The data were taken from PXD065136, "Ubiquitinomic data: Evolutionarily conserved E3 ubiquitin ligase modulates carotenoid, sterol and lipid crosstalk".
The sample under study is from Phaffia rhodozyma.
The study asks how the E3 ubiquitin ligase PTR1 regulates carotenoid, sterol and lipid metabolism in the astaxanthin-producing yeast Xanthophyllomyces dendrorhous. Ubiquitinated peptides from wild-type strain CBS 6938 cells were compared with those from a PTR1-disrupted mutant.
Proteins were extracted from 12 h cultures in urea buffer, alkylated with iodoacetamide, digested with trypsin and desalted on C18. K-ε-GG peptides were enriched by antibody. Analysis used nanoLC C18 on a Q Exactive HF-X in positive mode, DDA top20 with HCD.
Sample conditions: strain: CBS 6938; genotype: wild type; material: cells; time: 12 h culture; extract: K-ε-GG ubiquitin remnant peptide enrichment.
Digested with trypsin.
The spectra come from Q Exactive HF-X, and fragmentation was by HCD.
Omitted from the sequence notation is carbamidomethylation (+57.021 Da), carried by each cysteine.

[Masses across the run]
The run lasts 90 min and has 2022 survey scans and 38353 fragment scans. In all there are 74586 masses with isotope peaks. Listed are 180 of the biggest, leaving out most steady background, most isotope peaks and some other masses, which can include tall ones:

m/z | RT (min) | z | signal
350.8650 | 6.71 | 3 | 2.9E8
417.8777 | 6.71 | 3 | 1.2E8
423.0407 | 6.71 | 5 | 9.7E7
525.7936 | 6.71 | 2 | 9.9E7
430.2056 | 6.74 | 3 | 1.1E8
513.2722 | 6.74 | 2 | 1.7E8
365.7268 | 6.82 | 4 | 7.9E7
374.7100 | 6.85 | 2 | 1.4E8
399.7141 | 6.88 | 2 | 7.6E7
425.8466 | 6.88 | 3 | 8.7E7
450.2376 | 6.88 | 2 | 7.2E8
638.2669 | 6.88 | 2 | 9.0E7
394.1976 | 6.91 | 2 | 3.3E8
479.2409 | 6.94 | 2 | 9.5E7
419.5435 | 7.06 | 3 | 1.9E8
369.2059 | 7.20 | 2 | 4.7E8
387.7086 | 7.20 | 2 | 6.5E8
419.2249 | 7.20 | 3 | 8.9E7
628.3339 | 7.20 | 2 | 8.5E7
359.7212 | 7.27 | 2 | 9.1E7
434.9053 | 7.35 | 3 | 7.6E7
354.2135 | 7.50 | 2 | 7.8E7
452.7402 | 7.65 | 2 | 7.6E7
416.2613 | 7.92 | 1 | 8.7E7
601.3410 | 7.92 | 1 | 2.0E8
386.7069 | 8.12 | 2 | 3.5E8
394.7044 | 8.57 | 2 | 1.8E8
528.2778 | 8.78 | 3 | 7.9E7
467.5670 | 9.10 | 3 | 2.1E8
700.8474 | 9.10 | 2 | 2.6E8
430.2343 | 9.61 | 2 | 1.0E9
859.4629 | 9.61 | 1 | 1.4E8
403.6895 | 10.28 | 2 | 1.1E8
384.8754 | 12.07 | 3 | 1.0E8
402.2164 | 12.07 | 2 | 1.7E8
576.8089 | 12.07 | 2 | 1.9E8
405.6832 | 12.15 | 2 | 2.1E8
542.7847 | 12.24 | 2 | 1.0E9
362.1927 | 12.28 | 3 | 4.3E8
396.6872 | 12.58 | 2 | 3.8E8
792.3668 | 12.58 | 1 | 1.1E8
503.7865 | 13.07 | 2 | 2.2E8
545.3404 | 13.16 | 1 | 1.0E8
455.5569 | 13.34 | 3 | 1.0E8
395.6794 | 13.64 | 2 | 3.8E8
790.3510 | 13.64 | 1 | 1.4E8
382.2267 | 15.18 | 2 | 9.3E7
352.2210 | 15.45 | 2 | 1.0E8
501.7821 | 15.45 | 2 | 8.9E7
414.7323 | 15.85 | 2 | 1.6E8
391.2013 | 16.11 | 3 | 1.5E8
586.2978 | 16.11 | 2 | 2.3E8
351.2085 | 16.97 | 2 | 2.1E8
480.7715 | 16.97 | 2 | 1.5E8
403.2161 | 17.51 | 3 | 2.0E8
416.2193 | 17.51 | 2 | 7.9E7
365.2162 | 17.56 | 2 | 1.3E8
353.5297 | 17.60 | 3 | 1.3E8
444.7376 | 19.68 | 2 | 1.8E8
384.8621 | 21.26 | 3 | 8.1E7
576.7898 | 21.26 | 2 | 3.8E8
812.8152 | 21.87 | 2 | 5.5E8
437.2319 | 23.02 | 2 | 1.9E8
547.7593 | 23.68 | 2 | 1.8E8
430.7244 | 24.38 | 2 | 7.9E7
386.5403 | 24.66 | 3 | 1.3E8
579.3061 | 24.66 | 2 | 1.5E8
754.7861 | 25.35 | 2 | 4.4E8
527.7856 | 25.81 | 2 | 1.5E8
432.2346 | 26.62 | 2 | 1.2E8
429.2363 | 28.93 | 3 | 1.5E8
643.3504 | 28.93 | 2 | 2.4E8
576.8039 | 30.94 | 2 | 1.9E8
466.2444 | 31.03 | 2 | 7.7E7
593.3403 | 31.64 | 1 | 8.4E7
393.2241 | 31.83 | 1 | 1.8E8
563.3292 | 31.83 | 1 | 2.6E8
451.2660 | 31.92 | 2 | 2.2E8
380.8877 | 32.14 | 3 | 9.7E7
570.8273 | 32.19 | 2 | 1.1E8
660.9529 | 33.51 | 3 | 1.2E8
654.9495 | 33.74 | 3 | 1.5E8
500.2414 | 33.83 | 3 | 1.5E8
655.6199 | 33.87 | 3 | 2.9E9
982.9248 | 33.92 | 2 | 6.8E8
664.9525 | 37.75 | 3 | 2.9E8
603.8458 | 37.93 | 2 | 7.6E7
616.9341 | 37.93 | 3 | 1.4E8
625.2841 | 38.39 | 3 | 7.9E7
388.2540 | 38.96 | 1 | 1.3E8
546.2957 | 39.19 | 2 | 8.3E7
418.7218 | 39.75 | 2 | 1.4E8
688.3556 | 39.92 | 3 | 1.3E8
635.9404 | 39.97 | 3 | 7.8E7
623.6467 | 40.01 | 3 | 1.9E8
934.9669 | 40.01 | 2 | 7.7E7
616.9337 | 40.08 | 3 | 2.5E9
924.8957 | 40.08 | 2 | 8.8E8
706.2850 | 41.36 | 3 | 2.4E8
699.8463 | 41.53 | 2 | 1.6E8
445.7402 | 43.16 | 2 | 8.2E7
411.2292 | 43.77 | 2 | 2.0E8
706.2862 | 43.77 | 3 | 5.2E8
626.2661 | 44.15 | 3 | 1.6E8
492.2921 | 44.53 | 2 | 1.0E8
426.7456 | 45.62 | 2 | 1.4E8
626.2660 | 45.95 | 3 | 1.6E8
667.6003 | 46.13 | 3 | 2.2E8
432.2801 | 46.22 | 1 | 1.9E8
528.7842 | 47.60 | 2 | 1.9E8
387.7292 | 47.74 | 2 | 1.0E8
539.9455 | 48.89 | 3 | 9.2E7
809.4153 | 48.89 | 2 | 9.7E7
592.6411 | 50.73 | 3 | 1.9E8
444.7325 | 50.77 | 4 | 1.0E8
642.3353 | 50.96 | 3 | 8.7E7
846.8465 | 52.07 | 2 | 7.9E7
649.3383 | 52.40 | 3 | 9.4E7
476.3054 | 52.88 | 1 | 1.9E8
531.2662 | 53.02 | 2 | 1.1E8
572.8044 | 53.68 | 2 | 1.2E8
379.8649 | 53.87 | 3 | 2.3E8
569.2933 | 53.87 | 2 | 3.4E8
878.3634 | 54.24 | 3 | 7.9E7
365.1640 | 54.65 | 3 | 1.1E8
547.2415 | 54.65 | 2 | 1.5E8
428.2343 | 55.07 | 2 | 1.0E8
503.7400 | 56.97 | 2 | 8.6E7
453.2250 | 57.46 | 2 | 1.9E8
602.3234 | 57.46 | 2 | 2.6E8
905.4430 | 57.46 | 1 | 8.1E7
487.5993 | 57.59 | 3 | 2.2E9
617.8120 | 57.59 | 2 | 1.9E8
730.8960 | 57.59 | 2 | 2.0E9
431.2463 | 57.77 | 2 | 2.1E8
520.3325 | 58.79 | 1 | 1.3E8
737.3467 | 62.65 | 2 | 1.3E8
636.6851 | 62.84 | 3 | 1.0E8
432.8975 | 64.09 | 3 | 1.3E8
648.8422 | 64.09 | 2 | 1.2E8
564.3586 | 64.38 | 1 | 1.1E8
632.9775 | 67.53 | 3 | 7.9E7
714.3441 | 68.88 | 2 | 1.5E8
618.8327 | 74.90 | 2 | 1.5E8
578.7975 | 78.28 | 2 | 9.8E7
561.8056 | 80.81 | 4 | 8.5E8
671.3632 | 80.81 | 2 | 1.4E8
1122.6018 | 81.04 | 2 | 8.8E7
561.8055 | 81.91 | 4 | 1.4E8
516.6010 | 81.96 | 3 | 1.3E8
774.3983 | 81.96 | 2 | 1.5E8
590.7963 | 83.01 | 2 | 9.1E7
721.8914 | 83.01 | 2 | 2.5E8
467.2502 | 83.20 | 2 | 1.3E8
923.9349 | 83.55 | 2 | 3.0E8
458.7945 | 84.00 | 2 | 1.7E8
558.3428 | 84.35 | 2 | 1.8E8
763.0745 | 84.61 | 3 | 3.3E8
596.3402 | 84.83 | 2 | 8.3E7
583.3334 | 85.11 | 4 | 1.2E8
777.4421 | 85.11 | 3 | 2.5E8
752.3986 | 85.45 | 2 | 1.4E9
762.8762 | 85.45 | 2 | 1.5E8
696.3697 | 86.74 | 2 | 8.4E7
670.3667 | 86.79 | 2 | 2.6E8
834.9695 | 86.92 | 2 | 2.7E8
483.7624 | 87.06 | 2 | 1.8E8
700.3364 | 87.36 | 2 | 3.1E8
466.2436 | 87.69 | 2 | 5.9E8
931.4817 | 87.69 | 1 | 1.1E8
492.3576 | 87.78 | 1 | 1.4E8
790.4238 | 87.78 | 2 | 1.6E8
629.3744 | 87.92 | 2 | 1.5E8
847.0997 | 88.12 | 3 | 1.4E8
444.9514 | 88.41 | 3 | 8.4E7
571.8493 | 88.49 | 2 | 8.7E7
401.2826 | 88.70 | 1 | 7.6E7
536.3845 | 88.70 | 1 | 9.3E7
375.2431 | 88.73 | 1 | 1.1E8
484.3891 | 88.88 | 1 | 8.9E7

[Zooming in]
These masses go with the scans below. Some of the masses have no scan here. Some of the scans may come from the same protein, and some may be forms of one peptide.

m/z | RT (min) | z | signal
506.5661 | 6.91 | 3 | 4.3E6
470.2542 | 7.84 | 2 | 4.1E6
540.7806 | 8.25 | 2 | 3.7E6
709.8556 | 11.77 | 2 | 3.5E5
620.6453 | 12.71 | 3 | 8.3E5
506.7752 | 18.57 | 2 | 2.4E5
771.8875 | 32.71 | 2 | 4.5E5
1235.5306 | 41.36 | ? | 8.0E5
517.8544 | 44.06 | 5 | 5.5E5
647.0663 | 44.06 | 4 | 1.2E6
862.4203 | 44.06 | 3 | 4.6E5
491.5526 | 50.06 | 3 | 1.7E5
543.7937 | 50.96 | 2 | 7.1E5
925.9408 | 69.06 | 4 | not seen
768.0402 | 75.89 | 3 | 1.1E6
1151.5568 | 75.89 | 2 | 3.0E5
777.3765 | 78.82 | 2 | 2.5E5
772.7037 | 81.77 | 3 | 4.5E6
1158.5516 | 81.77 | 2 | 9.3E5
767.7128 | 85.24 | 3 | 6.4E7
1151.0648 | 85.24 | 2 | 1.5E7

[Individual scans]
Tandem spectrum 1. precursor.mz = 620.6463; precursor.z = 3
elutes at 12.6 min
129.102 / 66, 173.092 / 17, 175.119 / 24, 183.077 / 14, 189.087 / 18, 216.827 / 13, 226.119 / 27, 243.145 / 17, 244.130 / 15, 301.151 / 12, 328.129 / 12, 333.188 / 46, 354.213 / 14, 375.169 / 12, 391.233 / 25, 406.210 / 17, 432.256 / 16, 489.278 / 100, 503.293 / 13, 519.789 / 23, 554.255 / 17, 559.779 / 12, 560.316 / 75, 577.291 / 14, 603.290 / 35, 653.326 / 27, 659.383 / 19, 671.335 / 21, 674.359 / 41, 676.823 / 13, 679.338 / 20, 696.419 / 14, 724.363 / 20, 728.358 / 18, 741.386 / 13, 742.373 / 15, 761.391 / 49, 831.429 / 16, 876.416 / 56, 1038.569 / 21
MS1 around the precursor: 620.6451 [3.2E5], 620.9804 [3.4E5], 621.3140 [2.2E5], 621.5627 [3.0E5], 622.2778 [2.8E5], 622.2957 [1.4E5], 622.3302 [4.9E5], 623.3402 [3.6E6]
Suggested sequence: EANKEVAK(+114.04)DSNAGVGTR
ID confidence: almost certain, 99%
Not ruled out: none
From: Glucose repressible protein 2 (grg2, Q9C1U5, Phaffia rhodozyma)
Peak labels:
129.102 / 66 "unknown", 173.092 / 17 "a2+", 175.119 / 24 "y1+", 183.077 / 14 "b2-H2O+", 189.087 / 18 "unknown", 216.827 / 13 "unknown", 226.119 / 27 "unknown", 243.145 / 17 "int(NK)", 244.130 / 15 "unknown", 301.151 / 12 "unknown", 328.129 / 12 "unknown", 333.188 / 46 "y3+", 354.213 / 14 "unknown", 375.169 / 12 "unknown", 391.233 / 25 "unknown", 406.210 / 17 "unknown", 432.256 / 16 "y4+", 489.278 / 100 "y5+", 503.293 / 13 "unknown", 519.789 / 23 "unknown", 554.255 / 17 "b5-H2O+", 559.779 / 12 "y10++", 560.316 / 75 "y6+", 577.291 / 14 "unknown", 603.290 / 35 "unknown", 653.326 / 27 "b6-H2O+", 659.383 / 19 "unknown", 671.335 / 21 "b6+", 674.359 / 41 "y7+", 676.823 / 13 "unknown", 679.338 / 20 "unknown", 696.419 / 14 "unknown", 724.363 / 20 "b7-H2O+", 728.358 / 18 "unknown", 741.386 / 13 "unknown", 742.373 / 15 "b7+", 761.391 / 49 "y8+", 831.429 / 16 "unknown", 876.416 / 56 "y9+", 1038.569 / 21 "unknown"

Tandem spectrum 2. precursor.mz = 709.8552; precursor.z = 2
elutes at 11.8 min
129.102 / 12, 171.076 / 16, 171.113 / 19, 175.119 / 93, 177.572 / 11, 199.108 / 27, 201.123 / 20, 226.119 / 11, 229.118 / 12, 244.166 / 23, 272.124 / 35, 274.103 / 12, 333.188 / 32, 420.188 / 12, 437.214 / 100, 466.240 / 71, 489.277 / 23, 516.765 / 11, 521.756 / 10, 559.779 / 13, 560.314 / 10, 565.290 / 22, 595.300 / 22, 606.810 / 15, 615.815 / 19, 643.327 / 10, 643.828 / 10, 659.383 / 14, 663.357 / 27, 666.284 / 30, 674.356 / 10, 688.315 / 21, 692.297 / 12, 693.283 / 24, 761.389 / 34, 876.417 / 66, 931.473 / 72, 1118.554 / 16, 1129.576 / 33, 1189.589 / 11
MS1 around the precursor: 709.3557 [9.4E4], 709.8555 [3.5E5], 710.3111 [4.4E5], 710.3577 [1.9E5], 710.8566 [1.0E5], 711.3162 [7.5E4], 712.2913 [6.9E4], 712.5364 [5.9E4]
Suggested sequence: EVAK(+114.04)DSNAGVGTR isolated at M+1
ID confidence: almost certain, 99%
Not ruled out: none
From: Glucose repressible protein 2 (grg2, Q9C1U5, Phaffia rhodozyma)
Peak labels:
129.102 / 12 "unknown", 171.076 / 16 "unknown", 171.113 / 19 "unknown", 175.119 / 93 "y1+", 177.572 / 11 "unknown", 199.108 / 27 "unknown", 201.123 / 20 "a2+", 226.119 / 11 "unknown", 229.118 / 12 "b2+", 244.166 / 23 "unknown", 272.124 / 35 "unknown", 274.103 / 12 "unknown", 333.188 / 32 "y3+", 420.188 / 12 "unknown", 437.214 / 100 "unknown", 466.240 / 71 "unknown", 489.277 / 23 "y5+", 516.765 / 11 "unknown", 521.756 / 10 "unknown", 559.779 / 13 "y10++", 560.314 / 10 "y6+", 565.290 / 22 "unknown", 595.300 / 22 "y11++", 606.810 / 15 "unknown", 615.815 / 19 "unknown", 643.327 / 10 "unknown", 643.828 / 10 "unknown", 659.383 / 14 "unknown", 663.357 / 27 "unknown", 666.284 / 30 "unknown", 674.356 / 10 "y7+", 688.315 / 21 "unknown", 692.297 / 12 "unknown", 693.283 / 24 "unknown", 761.389 / 34 "y8+", 876.417 / 66 "y9+", 931.473 / 72 "unknown", 1118.554 / 16 "y10+", 1129.576 / 33 "unknown", 1189.589 / 11 "y11+"

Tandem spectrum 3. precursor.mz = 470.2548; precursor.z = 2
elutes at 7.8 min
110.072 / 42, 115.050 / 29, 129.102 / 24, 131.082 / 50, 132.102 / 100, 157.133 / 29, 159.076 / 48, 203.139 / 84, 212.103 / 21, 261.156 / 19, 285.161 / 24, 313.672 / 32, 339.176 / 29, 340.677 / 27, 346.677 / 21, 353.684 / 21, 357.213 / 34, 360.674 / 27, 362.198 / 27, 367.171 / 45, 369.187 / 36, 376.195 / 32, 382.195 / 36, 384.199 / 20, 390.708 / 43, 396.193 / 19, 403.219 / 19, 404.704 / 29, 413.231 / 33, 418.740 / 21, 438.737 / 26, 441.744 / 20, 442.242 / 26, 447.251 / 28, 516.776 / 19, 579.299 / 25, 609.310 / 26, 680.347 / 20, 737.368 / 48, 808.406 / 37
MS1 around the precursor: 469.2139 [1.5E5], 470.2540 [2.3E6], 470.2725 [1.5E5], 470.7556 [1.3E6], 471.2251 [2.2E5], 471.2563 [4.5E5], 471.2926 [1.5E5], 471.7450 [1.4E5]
Suggested sequence: ASAHK(+114.04)QAI
ID confidence: almost certain, 98%
Not ruled out: none
From: Glucose repressible protein 2 (grg2, Q9C1U5, Phaffia rhodozyma)
Peak labels:
110.072 / 42 "imm. H", 115.050 / 29 "unknown", 129.102 / 24 "unknown", 131.082 / 50 "a2+", 132.102 / 100 "y1+", 157.133 / 29 "unknown", 159.076 / 48 "b2+", 203.139 / 84 "y2+", 212.103 / 21 "b3-H2O+", 261.156 / 19 "unknown", 285.161 / 24 "unknown", 313.672 / 32 "unknown", 339.176 / 29 "a4+", 340.677 / 27 "unknown", 346.677 / 21 "unknown", 353.684 / 21 "unknown", 357.213 / 34 "unknown", 360.674 / 27 "b6-NH3++", 362.198 / 27 "unknown", 367.171 / 45 "b4+", 369.187 / 36 "b6++", 376.195 / 32 "unknown", 382.195 / 36 "unknown", 384.199 / 20 "unknown", 390.708 / 43 "unknown", 396.193 / 19 "b7-NH3++", 403.219 / 19 "unknown", 404.704 / 29 "b7++", 413.231 / 33 "unknown", 418.740 / 21 "unknown", 438.737 / 26 "unknown", 441.744 / 20 "unknown", 442.242 / 26 "int(K(+114.04)QA)", 447.251 / 28 "unknown", 516.776 / 19 "unknown", 579.299 / 25 "int(AHK(+114.04)Q)", 609.310 / 26 "b5+", 680.347 / 20 "unknown", 737.368 / 48 "b6+", 808.406 / 37 "b7+"

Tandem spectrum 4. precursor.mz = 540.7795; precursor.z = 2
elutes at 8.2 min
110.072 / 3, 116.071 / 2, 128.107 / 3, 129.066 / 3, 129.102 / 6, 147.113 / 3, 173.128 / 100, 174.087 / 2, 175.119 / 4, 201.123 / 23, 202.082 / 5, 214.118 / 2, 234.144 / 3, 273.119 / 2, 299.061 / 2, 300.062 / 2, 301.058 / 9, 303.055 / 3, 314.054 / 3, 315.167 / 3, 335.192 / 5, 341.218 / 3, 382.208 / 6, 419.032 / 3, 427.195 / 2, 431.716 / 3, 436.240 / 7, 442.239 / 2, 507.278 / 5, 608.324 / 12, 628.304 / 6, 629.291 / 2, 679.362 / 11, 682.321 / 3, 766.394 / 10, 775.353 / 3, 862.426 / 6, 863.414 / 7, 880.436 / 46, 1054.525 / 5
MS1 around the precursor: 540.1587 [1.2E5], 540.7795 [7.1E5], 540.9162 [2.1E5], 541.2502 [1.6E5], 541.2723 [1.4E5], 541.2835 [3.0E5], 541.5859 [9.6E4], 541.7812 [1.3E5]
Suggested sequence: TVNSATATTSK
ID confidence: almost certain, 99%
Not ruled out: none
From: Glucose repressible protein 2 (grg2, Q9C1U5, Phaffia rhodozyma)
Peak labels:
110.072 / 3 "unknown", 116.071 / 2 "unknown", 128.107 / 3 "unknown", 129.066 / 3 "unknown", 129.102 / 6 "y1-H2O+", 147.113 / 3 "y1+", 173.128 / 100 "a2+", 174.087 / 2 "int(NS-CO)", 175.119 / 4 "unknown", 201.123 / 23 "b2+", 202.082 / 5 "int(NS)", 214.118 / 2 "int(VN)", 234.144 / 3 "y2+", 273.119 / 2 "int(NSA)", 299.061 / 2 "unknown", 300.062 / 2 "unknown", 301.058 / 9 "unknown", 303.055 / 3 "unknown", 314.054 / 3 "unknown", 315.167 / 3 "b3+", 335.192 / 5 "y3+", 341.218 / 3 "unknown", 382.208 / 6 "unknown", 419.032 / 3 "unknown", 427.195 / 2 "unknown", 431.716 / 3 "y9-H2O++", 436.240 / 7 "y4+", 442.239 / 2 "unknown", 507.278 / 5 "y5+", 608.324 / 12 "y6+", 628.304 / 6 "unknown", 629.291 / 2 "unknown", 679.362 / 11 "y7+", 682.321 / 3 "unknown", 766.394 / 10 "y8+", 775.353 / 3 "unknown", 862.426 / 6 "y9-H2O+", 863.414 / 7 "y9-NH3+", 880.436 / 46 "y9+", 1054.525 / 5 "unknown"

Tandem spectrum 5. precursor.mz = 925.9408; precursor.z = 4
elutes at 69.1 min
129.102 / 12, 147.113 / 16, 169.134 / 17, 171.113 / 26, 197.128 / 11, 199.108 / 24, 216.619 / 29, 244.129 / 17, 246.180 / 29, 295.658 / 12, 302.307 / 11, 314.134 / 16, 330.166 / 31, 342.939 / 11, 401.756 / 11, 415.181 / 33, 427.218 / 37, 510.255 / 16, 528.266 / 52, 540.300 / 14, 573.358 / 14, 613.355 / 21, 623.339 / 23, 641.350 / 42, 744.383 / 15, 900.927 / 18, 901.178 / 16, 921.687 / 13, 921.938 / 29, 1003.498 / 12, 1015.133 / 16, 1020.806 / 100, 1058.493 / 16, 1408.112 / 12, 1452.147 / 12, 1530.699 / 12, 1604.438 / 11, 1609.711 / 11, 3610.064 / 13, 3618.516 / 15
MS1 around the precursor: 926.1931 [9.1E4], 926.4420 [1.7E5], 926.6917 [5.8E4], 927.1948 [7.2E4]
Suggested sequence: TPTDLIPVEEEEEETKEEDNK(+114.04)KADEDEVVVK
ID confidence: about even, 60%
Not ruled out: TPTDLIPVEEEEEETKEEDNKK(+114.04)ADEDEVVVK - less likely, 20%; TPTDLIPVEEEEEETK(+114.04)EEDNKKADEDEVVVK - less likely, 5%
These differ only in where the modification sits.
From: Leucine rich repeat 4 (A0A0F7SRN4, Phaffia rhodozyma)
Peak labels (first sequence):
129.102 / 12 "y1-H2O+", 147.113 / 16 "y1+", 169.134 / 17 "int(PV-CO)", 171.113 / 26 "a2+", 197.128 / 11 "int(PV)", 199.108 / 24 "b2+", 216.619 / 29 "unknown", 244.129 / 17 "unknown", 246.180 / 29 "y2+", 295.658 / 12 "unknown", 302.307 / 11 "unknown", 314.134 / 16 "int(PTD)", 330.166 / 31 "int(TDL)", 342.939 / 11 "unknown", 401.756 / 11 "unknown", 415.181 / 33 "b4+", 427.218 / 37 "int(PTDL)", 510.255 / 16 "b5-H2O+", 528.266 / 52 "b5+", 540.300 / 14 "int(PTDLI)", 573.358 / 14 "y5+", 613.355 / 21 "a6+", 623.339 / 23 "b6-H2O+", 641.350 / 42 "b6+", 744.383 / 15 "y12++", 900.927 / 18 "unknown", 901.178 / 16 "unknown", 921.687 / 13 "precursor-NH3++++", 921.938 / 29 "y15-H2O++", 1003.498 / 12 "y9+", 1015.133 / 16 "unknown", 1020.806 / 100 "y25+++", 1058.493 / 16 "y26+++", 1408.112 / 12 "unknown", 1452.147 / 12 "unknown", 1530.699 / 12 "y25++", 1604.438 / 11 "unknown", 1609.711 / 11 "unknown", 3610.064 / 13 "unknown", 3618.516 / 15 "unknown"

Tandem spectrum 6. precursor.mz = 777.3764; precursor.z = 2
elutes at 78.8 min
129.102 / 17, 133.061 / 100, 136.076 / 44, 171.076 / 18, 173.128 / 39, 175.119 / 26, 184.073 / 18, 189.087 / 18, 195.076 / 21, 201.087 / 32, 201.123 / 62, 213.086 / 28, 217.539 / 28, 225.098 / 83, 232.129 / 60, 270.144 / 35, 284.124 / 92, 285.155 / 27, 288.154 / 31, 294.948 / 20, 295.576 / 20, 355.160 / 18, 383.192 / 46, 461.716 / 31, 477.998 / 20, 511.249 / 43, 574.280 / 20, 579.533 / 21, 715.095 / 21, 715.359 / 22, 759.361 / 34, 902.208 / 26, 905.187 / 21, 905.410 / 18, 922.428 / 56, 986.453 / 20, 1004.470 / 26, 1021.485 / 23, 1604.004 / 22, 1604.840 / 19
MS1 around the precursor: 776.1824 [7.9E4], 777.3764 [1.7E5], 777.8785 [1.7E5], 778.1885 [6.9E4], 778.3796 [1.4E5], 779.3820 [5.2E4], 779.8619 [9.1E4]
Suggested sequence: TSVTNAANYVAETVN
ID confidence: almost certain, 99%
Not ruled out: none
From: Glucose repressible protein 2 (grg2, Q9C1U5, Phaffia rhodozyma)
Peak labels:
129.102 / 17 "unknown", 133.061 / 100 "y1+", 136.076 / 44 "imm. Y", 171.076 / 18 "b2-H2O+", 173.128 / 39 "unknown", 175.119 / 26 "unknown", 184.073 / 18 "unknown", 189.087 / 18 "b2+", 195.076 / 21 "unknown", 201.087 / 32 "unknown", 201.123 / 62 "unknown", 213.086 / 28 "unknown", 217.539 / 28 "unknown", 225.098 / 83 "unknown", 232.129 / 60 "y2+", 270.144 / 35 "b3-H2O+", 284.124 / 92 "unknown", 285.155 / 27 "unknown", 288.154 / 31 "b3+", 294.948 / 20 "unknown", 295.576 / 20 "unknown", 355.160 / 18 "unknown", 383.192 / 46 "unknown", 461.716 / 31 "unknown", 477.998 / 20 "unknown", 511.249 / 43 "unknown", 574.280 / 20 "b6+", 579.533 / 21 "unknown", 715.095 / 21 "unknown", 715.359 / 22 "unknown", 759.361 / 34 "b8+", 902.208 / 26 "unknown", 905.187 / 21 "unknown", 905.410 / 18 "unknown", 922.428 / 56 "b9+", 986.453 / 20 "unknown", 1004.470 / 26 "b10-NH3+", 1021.485 / 23 "b10+", 1604.004 / 22 "unknown", 1604.840 / 19 "unknown"

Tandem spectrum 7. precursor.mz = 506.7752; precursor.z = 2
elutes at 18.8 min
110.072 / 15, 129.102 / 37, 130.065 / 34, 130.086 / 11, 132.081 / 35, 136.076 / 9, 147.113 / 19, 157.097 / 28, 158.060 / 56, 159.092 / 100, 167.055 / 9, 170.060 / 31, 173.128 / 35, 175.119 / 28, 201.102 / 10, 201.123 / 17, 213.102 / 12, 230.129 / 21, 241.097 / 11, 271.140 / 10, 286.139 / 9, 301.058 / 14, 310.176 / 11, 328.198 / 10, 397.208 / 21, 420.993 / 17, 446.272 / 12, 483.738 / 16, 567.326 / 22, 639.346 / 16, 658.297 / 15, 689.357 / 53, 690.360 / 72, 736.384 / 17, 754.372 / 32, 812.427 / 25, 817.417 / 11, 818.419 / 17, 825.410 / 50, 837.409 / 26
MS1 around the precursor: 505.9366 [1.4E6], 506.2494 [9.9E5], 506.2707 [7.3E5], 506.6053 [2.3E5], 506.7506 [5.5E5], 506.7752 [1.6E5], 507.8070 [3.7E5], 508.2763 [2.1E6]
Suggested sequence: TVSSAPPTPR
ID confidence: about even, 40%
Not ruled out: none
From: Leucine rich repeat 4 (A0A0F7SRN4, Phaffia rhodozyma), if the peptide is right
Peak labels:
110.072 / 15 "unknown", 129.102 / 37 "unknown", 130.065 / 34 "unknown", 130.086 / 11 "unknown", 132.081 / 35 "unknown", 136.076 / 9 "unknown", 147.113 / 19 "unknown", 157.097 / 28 "unknown", 158.060 / 56 "unknown", 159.092 / 100 "unknown", 167.055 / 9 "unknown", 170.060 / 31 "unknown", 173.128 / 35 "a2+", 175.119 / 28 "y1+", 201.102 / 10 "unknown", 201.123 / 17 "b2+", 213.102 / 12 "unknown", 230.129 / 21 "unknown", 241.097 / 11 "unknown", 271.140 / 10 "unknown", 286.139 / 9 "unknown", 301.058 / 14 "unknown", 310.176 / 11 "unknown", 328.198 / 10 "unknown", 397.208 / 21 "unknown", 420.993 / 17 "unknown", 446.272 / 12 "unknown", 483.738 / 16 "unknown", 567.326 / 22 "y5+", 639.346 / 16 "unknown", 658.297 / 15 "unknown", 689.357 / 53 "unknown", 690.360 / 72 "unknown", 736.384 / 17 "unknown", 754.372 / 32 "unknown", 812.427 / 25 "y8+", 817.417 / 11 "unknown", 818.419 / 17 "unknown", 825.410 / 50 "unknown", 837.409 / 26 "unknown"

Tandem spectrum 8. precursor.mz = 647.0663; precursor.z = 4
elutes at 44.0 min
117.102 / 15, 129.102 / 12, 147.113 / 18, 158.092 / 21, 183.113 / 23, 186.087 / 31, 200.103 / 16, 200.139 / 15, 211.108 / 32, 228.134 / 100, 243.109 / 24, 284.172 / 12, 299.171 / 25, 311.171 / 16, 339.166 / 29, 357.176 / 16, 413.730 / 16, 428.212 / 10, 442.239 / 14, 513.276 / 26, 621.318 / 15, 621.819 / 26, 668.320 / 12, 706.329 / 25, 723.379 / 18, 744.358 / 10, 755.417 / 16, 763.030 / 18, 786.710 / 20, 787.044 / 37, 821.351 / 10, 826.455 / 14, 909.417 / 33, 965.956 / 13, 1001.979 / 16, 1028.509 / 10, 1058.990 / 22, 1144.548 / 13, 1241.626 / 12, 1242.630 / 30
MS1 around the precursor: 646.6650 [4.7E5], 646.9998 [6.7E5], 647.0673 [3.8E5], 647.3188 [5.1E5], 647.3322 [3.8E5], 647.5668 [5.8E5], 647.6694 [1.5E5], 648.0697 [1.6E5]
Suggested sequence: INAGIDALGDKADESSSDAK(+114.04)ASAHK
ID confidence: almost certain, 99%
Not ruled out: none
From: Glucose repressible protein 2 (grg2, Q9C1U5, Phaffia rhodozyma)
Peak labels:
117.102 / 15 "unknown", 129.102 / 12 "y1-H2O+", 147.113 / 18 "y1+", 158.092 / 21 "int(NA-CO)", 183.113 / 23 "unknown", 186.087 / 31 "int(NA)", 200.103 / 16 "unknown", 200.139 / 15 "a2+", 211.108 / 32 "b2-NH3+", 228.134 / 100 "b2+", 243.109 / 24 "int(NAG)", 284.172 / 12 "y2+", 299.171 / 25 "b3+", 311.171 / 16 "unknown", 339.166 / 29 "b4-NH3+", 357.176 / 16 "int(AGID)", 413.730 / 16 "y7++", 428.212 / 10 "unknown", 442.239 / 14 "y4+", 513.276 / 26 "y5+", 621.318 / 15 "unknown", 621.819 / 26 "unknown", 668.320 / 12 "unknown", 706.329 / 25 "y20+++", 723.379 / 18 "unknown", 744.358 / 10 "b22+++", 755.417 / 16 "y6+", 763.030 / 18 "y22+++", 786.710 / 20 "y23+++", 787.044 / 37 "y23+++ iso1", 821.351 / 10 "unknown", 826.455 / 14 "y7+", 909.417 / 33 "y17++", 965.956 / 13 "y18++", 1001.979 / 16 "unknown", 1028.509 / 10 "y9+", 1058.990 / 22 "y20++", 1144.548 / 13 "unknown", 1241.626 / 12 "unknown", 1242.630 / 30 "unknown"

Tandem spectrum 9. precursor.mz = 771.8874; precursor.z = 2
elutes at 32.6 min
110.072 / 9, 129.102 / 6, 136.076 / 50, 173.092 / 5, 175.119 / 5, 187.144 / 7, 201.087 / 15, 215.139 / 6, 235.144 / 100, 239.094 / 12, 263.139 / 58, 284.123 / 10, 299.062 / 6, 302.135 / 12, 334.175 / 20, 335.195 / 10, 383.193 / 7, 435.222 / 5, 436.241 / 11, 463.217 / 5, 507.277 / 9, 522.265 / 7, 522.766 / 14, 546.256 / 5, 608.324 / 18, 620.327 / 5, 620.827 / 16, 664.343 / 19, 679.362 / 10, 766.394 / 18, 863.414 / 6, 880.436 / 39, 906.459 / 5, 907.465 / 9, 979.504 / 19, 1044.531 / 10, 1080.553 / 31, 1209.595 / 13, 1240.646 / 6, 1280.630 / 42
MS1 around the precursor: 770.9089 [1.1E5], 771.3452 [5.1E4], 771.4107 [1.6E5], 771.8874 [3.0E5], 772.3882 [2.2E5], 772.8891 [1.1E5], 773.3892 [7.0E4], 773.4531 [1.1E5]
Against scan 4, this peptide measures about 462.22 Da heavier. Shared peaks include that scan's y3+, y4+, y5+, y6+, y7+, y8+ and y9+.
Suggested sequence: YVAETVNSATATTSK
ID confidence: almost certain, 99%
Not ruled out: none
From: Glucose repressible protein 2 (grg2, Q9C1U5, Phaffia rhodozyma)
Peak labels:
110.072 / 9 "unknown", 129.102 / 6 "y1-H2O+", 136.076 / 50 "imm. Y", 173.092 / 5 "int(AT)", 175.119 / 5 "unknown", 187.144 / 7 "unknown", 201.087 / 15 "int(AE)", 215.139 / 6 "unknown", 235.144 / 100 "a2+", 239.094 / 12 "unknown", 263.139 / 58 "b2+", 284.123 / 10 "int(AET-H2O)", 299.062 / 6 "unknown", 302.135 / 12 "int(AET)", 334.175 / 20 "b3+", 335.195 / 10 "y3+", 383.193 / 7 "unknown", 435.222 / 5 "a4+", 436.241 / 11 "y4+", 463.217 / 5 "b4+", 507.277 / 9 "y5+", 522.265 / 7 "unknown", 522.766 / 14 "unknown", 546.256 / 5 "b5-H2O+", 608.324 / 18 "y6+", 620.327 / 5 "unknown", 620.827 / 16 "unknown", 664.343 / 19 "unknown", 679.362 / 10 "y7+", 766.394 / 18 "y8+", 863.414 / 6 "y9-NH3+", 880.436 / 39 "y9+", 906.459 / 5 "unknown", 907.465 / 9 "unknown", 979.504 / 19 "y10+", 1044.531 / 10 "unknown", 1080.553 / 31 "y11+", 1209.595 / 13 "y12+", 1240.646 / 6 "unknown", 1280.630 / 42 "y13+"

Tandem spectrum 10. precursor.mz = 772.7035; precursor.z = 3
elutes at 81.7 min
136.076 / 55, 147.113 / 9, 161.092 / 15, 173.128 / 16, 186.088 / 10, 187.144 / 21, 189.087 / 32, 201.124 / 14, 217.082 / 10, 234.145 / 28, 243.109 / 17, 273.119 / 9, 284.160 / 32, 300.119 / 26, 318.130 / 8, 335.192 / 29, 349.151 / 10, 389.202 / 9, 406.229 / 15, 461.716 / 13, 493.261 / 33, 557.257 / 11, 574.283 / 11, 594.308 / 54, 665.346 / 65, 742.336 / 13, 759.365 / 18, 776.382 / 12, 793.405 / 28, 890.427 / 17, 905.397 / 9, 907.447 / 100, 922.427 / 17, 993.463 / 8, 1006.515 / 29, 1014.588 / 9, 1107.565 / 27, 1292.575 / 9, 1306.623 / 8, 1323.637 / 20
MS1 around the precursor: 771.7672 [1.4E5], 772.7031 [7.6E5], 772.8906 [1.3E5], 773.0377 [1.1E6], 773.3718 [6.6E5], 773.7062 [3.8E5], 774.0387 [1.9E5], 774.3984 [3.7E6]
Suggested sequence: TSISNAANYASETVNQATSATSK
ID confidence: almost certain, 99%
Not ruled out: none
From: a variant or close relative of Glucose repressible protein 2 (grg2, Q9C1U5, Phaffia rhodozyma)
Peak labels:
136.076 / 55 "imm. Y", 147.113 / 9 "y1+", 161.092 / 15 "a2+", 173.128 / 16 "int(SI-CO)", 186.088 / 10 "int(NA)", 187.144 / 21 "unknown", 189.087 / 32 "b2+", 201.124 / 14 "int(SI)", 217.082 / 10 "int(SE)", 234.145 / 28 "y2+", 243.109 / 17 "int(NQ)", 273.119 / 9 "int(SNA)", 284.160 / 32 "b3-H2O+", 300.119 / 26 "int(SET-H2O)", 318.130 / 8 "int(SET)", 335.192 / 29 "y3+", 349.151 / 10 "int(ANY)", 389.202 / 9 "b4+", 406.229 / 15 "y4+", 461.716 / 13 "unknown", 493.261 / 33 "y5+", 557.257 / 11 "b6-NH3+", 574.283 / 11 "b6+", 594.308 / 54 "y6+", 665.346 / 65 "y7+", 742.336 / 13 "b8-NH3+", 759.365 / 18 "b8+", 776.382 / 12 "y8-NH3+", 793.405 / 28 "y8+", 890.427 / 17 "y9-NH3+", 905.397 / 9 "b9-NH3+", 907.447 / 100 "y9+", 922.427 / 17 "b9+", 993.463 / 8 "b10+", 1006.515 / 29 "y10+", 1014.588 / 9 "unknown", 1107.565 / 27 "y11+", 1292.575 / 9 "b13-H2O+", 1306.623 / 8 "y13-NH3+", 1323.637 / 20 "y13+"

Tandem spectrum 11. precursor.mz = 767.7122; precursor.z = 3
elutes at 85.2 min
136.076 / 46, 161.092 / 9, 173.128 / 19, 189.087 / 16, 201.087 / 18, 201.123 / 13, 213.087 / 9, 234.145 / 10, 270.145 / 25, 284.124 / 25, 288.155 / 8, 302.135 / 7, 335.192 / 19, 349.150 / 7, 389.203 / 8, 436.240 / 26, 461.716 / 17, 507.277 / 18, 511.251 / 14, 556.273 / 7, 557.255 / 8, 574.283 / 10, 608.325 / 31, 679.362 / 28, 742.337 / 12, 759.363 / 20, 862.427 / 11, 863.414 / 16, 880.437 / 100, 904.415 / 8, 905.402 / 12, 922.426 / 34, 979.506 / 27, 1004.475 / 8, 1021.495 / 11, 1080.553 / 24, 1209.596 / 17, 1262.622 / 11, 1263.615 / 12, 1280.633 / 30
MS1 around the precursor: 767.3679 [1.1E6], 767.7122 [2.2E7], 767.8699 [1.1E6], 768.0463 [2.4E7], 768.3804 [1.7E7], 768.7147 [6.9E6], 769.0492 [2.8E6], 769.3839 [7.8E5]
Compared with scan 6, this peptide measures about 747.38 Da heavier. Shared peaks include scan 6's b2+, b3+, b6+, b8+, b9+ and b10+. Shifted by that mass: scan 6's y1+ to 880.437 (y9+ here), y2+ to 979.506 (y10+ here).
Suggested sequence: TSVTNAANYVAETVNSATATTSK
ID confidence: almost certain, 99%
Not ruled out: none
From: Glucose repressible protein 2 (grg2, Q9C1U5, Phaffia rhodozyma)
Peak labels:
136.076 / 46 "imm. Y", 161.092 / 9 "a2+", 173.128 / 19 "int(VT-CO)", 189.087 / 16 "b2+", 201.087 / 18 "int(AE)", 201.123 / 13 "int(VT)", 213.087 / 9 "unknown", 234.145 / 10 "y2+", 270.145 / 25 "b3-H2O+", 284.124 / 25 "int(AET-H2O)", 288.155 / 8 "b3+", 302.135 / 7 "int(AET)", 335.192 / 19 "y3+", 349.150 / 7 "int(ANY)", 389.203 / 8 "b4+", 436.240 / 26 "y4+", 461.716 / 17 "unknown", 507.277 / 18 "y5+", 511.251 / 14 "unknown", 556.273 / 7 "b6-H2O+", 557.255 / 8 "b6-NH3+", 574.283 / 10 "b6+", 608.325 / 31 "y6+", 679.362 / 28 "y7+", 742.337 / 12 "b8-NH3+", 759.363 / 20 "b8+", 862.427 / 11 "y9-H2O+", 863.414 / 16 "y9-NH3+", 880.437 / 100 "y9+", 904.415 / 8 "b9-H2O+", 905.402 / 12 "b9-NH3+", 922.426 / 34 "b9+", 979.506 / 27 "y10+", 1004.475 / 8 "b10-NH3+", 1021.495 / 11 "b10+", 1080.553 / 24 "y11+", 1209.596 / 17 "y12+", 1262.622 / 11 "y13-H2O+", 1263.615 / 12 "y13-NH3+", 1280.633 / 30 "y13+"

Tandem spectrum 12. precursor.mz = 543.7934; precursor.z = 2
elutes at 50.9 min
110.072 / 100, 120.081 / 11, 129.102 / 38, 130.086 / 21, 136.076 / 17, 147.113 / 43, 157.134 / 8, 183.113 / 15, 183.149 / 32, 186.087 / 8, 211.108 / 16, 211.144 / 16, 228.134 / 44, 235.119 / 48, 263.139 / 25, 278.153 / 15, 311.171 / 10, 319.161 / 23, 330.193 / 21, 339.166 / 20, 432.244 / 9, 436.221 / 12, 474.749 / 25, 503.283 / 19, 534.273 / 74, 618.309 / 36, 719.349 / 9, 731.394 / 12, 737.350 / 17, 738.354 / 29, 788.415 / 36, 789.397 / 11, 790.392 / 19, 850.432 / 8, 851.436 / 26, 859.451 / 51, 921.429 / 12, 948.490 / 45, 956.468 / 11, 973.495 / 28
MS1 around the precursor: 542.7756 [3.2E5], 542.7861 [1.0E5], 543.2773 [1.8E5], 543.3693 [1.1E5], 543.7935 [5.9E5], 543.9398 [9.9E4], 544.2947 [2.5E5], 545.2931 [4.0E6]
Suggested sequence: INAGIDALGDK
ID confidence: almost certain, 99%
Not ruled out: none
From: Glucose repressible protein 2 (grg2, Q9C1U5, Phaffia rhodozyma)
Peak labels:
110.072 / 100 "unknown", 120.081 / 11 "unknown", 129.102 / 38 "y1-H2O+", 130.086 / 21 "y1-NH3+", 136.076 / 17 "unknown", 147.113 / 43 "y1+", 157.134 / 8 "unknown", 183.113 / 15 "unknown", 183.149 / 32 "unknown", 186.087 / 8 "unknown", 211.108 / 16 "b2-NH3+", 211.144 / 16 "unknown", 228.134 / 44 "b2+", 235.119 / 48 "unknown", 263.139 / 25 "unknown", 278.153 / 15 "unknown", 311.171 / 10 "unknown", 319.161 / 23 "y3+", 330.193 / 21 "unknown", 339.166 / 20 "b4-NH3+", 432.244 / 9 "y4+", 436.221 / 12 "unknown", 474.749 / 25 "unknown", 503.283 / 19 "y5+", 534.273 / 74 "unknown", 618.309 / 36 "y6+", 719.349 / 9 "unknown", 731.394 / 12 "y7+", 737.350 / 17 "unknown", 738.354 / 29 "unknown", 788.415 / 36 "y8+", 789.397 / 11 "unknown", 790.392 / 19 "unknown", 850.432 / 8 "unknown", 851.436 / 26 "unknown", 859.451 / 51 "y9+", 921.429 / 12 "unknown", 948.490 / 45 "unknown", 956.468 / 11 "y10-NH3+", 973.495 / 28 "y10+"

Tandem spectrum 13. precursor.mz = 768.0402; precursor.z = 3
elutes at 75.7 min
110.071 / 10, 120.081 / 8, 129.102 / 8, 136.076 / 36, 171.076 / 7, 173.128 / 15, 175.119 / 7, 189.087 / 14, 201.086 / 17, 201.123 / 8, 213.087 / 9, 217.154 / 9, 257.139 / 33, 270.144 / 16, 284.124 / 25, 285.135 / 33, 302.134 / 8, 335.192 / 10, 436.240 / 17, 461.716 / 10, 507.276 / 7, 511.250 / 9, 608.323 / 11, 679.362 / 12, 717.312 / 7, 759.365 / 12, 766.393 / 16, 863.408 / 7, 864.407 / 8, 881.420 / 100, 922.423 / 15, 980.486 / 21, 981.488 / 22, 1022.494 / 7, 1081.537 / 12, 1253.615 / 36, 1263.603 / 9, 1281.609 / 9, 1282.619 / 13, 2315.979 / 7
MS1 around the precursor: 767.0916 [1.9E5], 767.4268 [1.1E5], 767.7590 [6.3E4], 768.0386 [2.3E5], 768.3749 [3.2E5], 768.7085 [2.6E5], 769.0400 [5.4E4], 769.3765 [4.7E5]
Relative to scan 11, the neutral mass is about 0.98 Da heavier. Shared peaks include that scan's b2+, b8+, b9+, y3+, y4+, y5+, y6+ and y7+. Moved by the same mass: that scan's y9+ to 881.420, y10+ to 980.486, y11+ to 1081.537, y13+ to 1281.609.
Suggested sequence: TSVTNAANYVAETVN(+0.98)SATATTSK
ID confidence: almost certain, 99%
Not ruled out: none
From: Glucose repressible protein 2 (grg2, Q9C1U5, Phaffia rhodozyma)
Peak labels:
110.071 / 10 "unknown", 120.081 / 8 "unknown", 129.102 / 8 "y1-H2O+", 136.076 / 36 "imm. Y", 171.076 / 7 "b2-H2O+", 173.128 / 15 "int(VT-CO)", 175.119 / 7 "unknown", 189.087 / 14 "b2+", 201.086 / 17 "int(AE)", 201.123 / 8 "int(VT)", 213.087 / 9 "unknown", 217.154 / 9 "unknown", 257.139 / 33 "unknown", 270.144 / 16 "b3-H2O+", 284.124 / 25 "int(AET-H2O)", 285.135 / 33 "unknown", 302.134 / 8 "int(AET)", 335.192 / 10 "y3+", 436.240 / 17 "y4+", 461.716 / 10 "unknown", 507.276 / 7 "y5+", 511.250 / 9 "unknown", 608.323 / 11 "y6+", 679.362 / 12 "y7+", 717.312 / 7 "unknown", 759.365 / 12 "b8+", 766.393 / 16 "y8+", 863.408 / 7 "y9-H2O+", 864.407 / 8 "y9-H2O+ iso1", 881.420 / 100 "y9+", 922.423 / 15 "b9+", 980.486 / 21 "y10+", 981.488 / 22 "y10+ iso1", 1022.494 / 7 "unknown", 1081.537 / 12 "y11+", 1253.615 / 36 "unknown", 1263.603 / 9 "y13-H2O+", 1281.609 / 9 "y13+", 1282.619 / 13 "y13+ iso1", 2315.979 / 7 "unknown"

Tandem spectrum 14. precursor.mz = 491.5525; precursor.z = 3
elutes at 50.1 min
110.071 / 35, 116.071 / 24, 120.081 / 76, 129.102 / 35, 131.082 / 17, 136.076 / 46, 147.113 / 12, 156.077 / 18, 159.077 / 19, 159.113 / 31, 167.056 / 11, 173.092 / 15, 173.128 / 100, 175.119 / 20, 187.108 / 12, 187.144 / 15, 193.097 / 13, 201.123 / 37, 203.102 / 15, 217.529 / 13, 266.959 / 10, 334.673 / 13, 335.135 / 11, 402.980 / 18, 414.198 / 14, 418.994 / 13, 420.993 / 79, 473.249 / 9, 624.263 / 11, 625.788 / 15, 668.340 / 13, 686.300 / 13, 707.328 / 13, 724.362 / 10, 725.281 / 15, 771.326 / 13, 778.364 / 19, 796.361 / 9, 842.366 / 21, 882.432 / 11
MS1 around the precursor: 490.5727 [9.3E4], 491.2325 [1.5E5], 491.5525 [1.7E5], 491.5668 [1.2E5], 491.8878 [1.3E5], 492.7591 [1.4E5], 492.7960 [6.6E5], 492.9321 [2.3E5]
Suggested sequence: TGFSTHAFNM(+15.99)GMR
ID confidence: more likely than not, 65%
Not ruled out: TGFSTHAFNMGM(+15.99)R - less likely, 30%
These differ only in where the modification sits.
From: Immunoglobulin-like fold (A0A0F7SU24, Phaffia rhodozyma)
Peak labels (first sequence):
110.071 / 35 "imm. H", 116.071 / 24 "unknown", 120.081 / 76 "imm. F", 129.102 / 35 "unknown", 131.082 / 17 "a2+", 136.076 / 46 "unknown", 147.113 / 12 "unknown", 156.077 / 18 "unknown", 159.077 / 19 "b2+", 159.113 / 31 "unknown", 167.056 / 11 "unknown", 173.092 / 15 "unknown", 173.128 / 100 "unknown", 175.119 / 20 "y1+", 187.108 / 12 "unknown", 187.144 / 15 "unknown", 193.097 / 13 "unknown", 201.123 / 37 "unknown", 203.102 / 15 "unknown", 217.529 / 13 "unknown", 266.959 / 10 "unknown", 334.673 / 13 "unknown", 335.135 / 11 "unknown", 402.980 / 18 "unknown", 414.198 / 14 "unknown", 418.994 / 13 "unknown", 420.993 / 79 "unknown", 473.249 / 9 "unknown", 624.263 / 11 "y5+", 625.788 / 15 "unknown", 668.340 / 13 "unknown", 686.300 / 13 "y12++", 707.328 / 13 "y6-CH4SO+", 724.362 / 10 "unknown", 725.281 / 15 "unknown", 771.326 / 13 "y6+", 778.364 / 19 "y7-CH4SO+", 796.361 / 9 "unknown", 842.366 / 21 "y7+", 882.432 / 11 "unknown"

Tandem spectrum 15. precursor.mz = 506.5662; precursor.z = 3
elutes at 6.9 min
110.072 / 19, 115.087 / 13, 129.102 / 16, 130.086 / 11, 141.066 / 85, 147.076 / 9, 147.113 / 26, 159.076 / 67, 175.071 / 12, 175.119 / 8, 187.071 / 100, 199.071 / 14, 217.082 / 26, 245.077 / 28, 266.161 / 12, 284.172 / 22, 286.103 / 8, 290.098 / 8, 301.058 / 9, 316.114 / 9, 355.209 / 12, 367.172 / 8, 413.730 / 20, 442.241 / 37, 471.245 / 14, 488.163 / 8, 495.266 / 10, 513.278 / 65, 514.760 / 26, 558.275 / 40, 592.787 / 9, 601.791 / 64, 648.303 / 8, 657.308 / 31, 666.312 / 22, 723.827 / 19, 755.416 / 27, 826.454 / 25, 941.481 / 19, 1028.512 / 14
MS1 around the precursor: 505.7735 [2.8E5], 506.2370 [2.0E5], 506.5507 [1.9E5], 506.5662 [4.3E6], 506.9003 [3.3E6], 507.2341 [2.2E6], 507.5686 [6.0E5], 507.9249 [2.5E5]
Against scan 8, this peptide measures about 1067.56 Da lighter. Shared peaks include that scan's y1+, y2+, y4+, y5+, y6+, y7+, y7++ and y9+.
Suggested sequence: ADESSSDAK(+114.04)ASAHK
ID confidence: almost certain, 99%
Not ruled out: none
From: Glucose repressible protein 2 (grg2, Q9C1U5, Phaffia rhodozyma)
Peak labels:
110.072 / 19 "imm. H", 115.087 / 13 "unknown", 129.102 / 16 "y1-H2O+", 130.086 / 11 "y1-NH3+", 141.066 / 85 "unknown", 147.076 / 9 "int(SS-CO)", 147.113 / 26 "y1+", 159.076 / 67 "a2+", 175.071 / 12 "int(SS)", 175.119 / 8 "unknown", 187.071 / 100 "b2+", 199.071 / 14 "int(ES-H2O)", 217.082 / 26 "int(ES)", 245.077 / 28 "int(DE)", 266.161 / 12 "y2-H2O+", 284.172 / 22 "y2+", 286.103 / 8 "unknown", 290.098 / 8 "int(SSD)", 301.058 / 9 "unknown", 316.114 / 9 "b3+", 355.209 / 12 "y3+", 367.172 / 8 "int(ASAH)", 413.730 / 20 "y7++", 442.241 / 37 "y4+", 471.245 / 14 "y8++", 488.163 / 8 "unknown", 495.266 / 10 "y5-H2O+", 513.278 / 65 "y5+", 514.760 / 26 "y9++", 558.275 / 40 "y10++", 592.787 / 9 "y11-H2O++", 601.791 / 64 "y11++", 648.303 / 8 "unknown", 657.308 / 31 "y12-H2O++", 666.312 / 22 "y12++", 723.827 / 19 "y13++", 755.416 / 27 "y6+", 826.454 / 25 "y7+", 941.481 / 19 "y8+", 1028.512 / 14 "y9+"

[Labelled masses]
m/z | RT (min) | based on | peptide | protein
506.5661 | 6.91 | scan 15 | ADESSSDAK(+114.04)ASAHK | grg2
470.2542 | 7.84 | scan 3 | ASAHK(+114.04)QAI | grg2
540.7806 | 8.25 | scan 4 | TVNSATATTSK | grg2
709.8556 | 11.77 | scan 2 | EVAK(+114.04)DSNAGVGTR isolated at M+1 | grg2
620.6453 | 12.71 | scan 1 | EANKEVAK(+114.04)DSNAGVGTR | grg2
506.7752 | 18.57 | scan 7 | TVSSAPPTPR (only a guess) | Leucine rich repeat 4 (A0A0F7SRN4), if the peptide is right
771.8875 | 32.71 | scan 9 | YVAETVNSATATTSK | grg2
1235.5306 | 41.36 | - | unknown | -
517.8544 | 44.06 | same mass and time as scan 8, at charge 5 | INAGIDALGDKADESSSDAK(+114.04)ASAHK | grg2
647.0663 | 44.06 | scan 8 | INAGIDALGDKADESSSDAK(+114.04)ASAHK | grg2
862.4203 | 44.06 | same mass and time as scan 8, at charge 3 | INAGIDALGDKADESSSDAK(+114.04)ASAHK | grg2
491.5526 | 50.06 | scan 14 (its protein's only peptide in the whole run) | TGFSTHAFNM(+15.99)GMR (site uncertain) | Immunoglobulin-like fold (A0A0F7SU24) (rests on one peptide)
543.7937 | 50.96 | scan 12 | INAGIDALGDK | grg2
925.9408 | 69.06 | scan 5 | TPTDLIPVEEEEEETKEEDNK(+114.04)KADEDEVVVK (site uncertain) | Leucine rich repeat 4 (A0A0F7SRN4)
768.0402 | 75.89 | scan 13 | TSVTNAANYVAETVN(+0.98)SATATTSK | grg2
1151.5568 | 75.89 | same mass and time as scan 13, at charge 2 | TSVTNAANYVAETVN(+0.98)SATATTSK | grg2
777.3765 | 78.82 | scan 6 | TSVTNAANYVAETVN | grg2
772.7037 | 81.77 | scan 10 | TSISNAANYASETVNQATSATSK | a variant or close relative of grg2
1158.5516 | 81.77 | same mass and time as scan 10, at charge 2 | TSISNAANYASETVNQATSATSK | a variant or close relative of grg2
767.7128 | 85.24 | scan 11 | TSVTNAANYVAETVNSATATTSK | grg2
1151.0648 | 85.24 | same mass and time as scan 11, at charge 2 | TSVTNAANYVAETVNSATATTSK | grg2

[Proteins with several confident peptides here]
- Scans 1, 2, 3, 4, 6, 8, 9, 10, 11, 12, 13 and 15: 11 peptides of Glucose repressible protein 2 (grg2, Q9C1U5, Phaffia rhodozyma) or of its close relatives.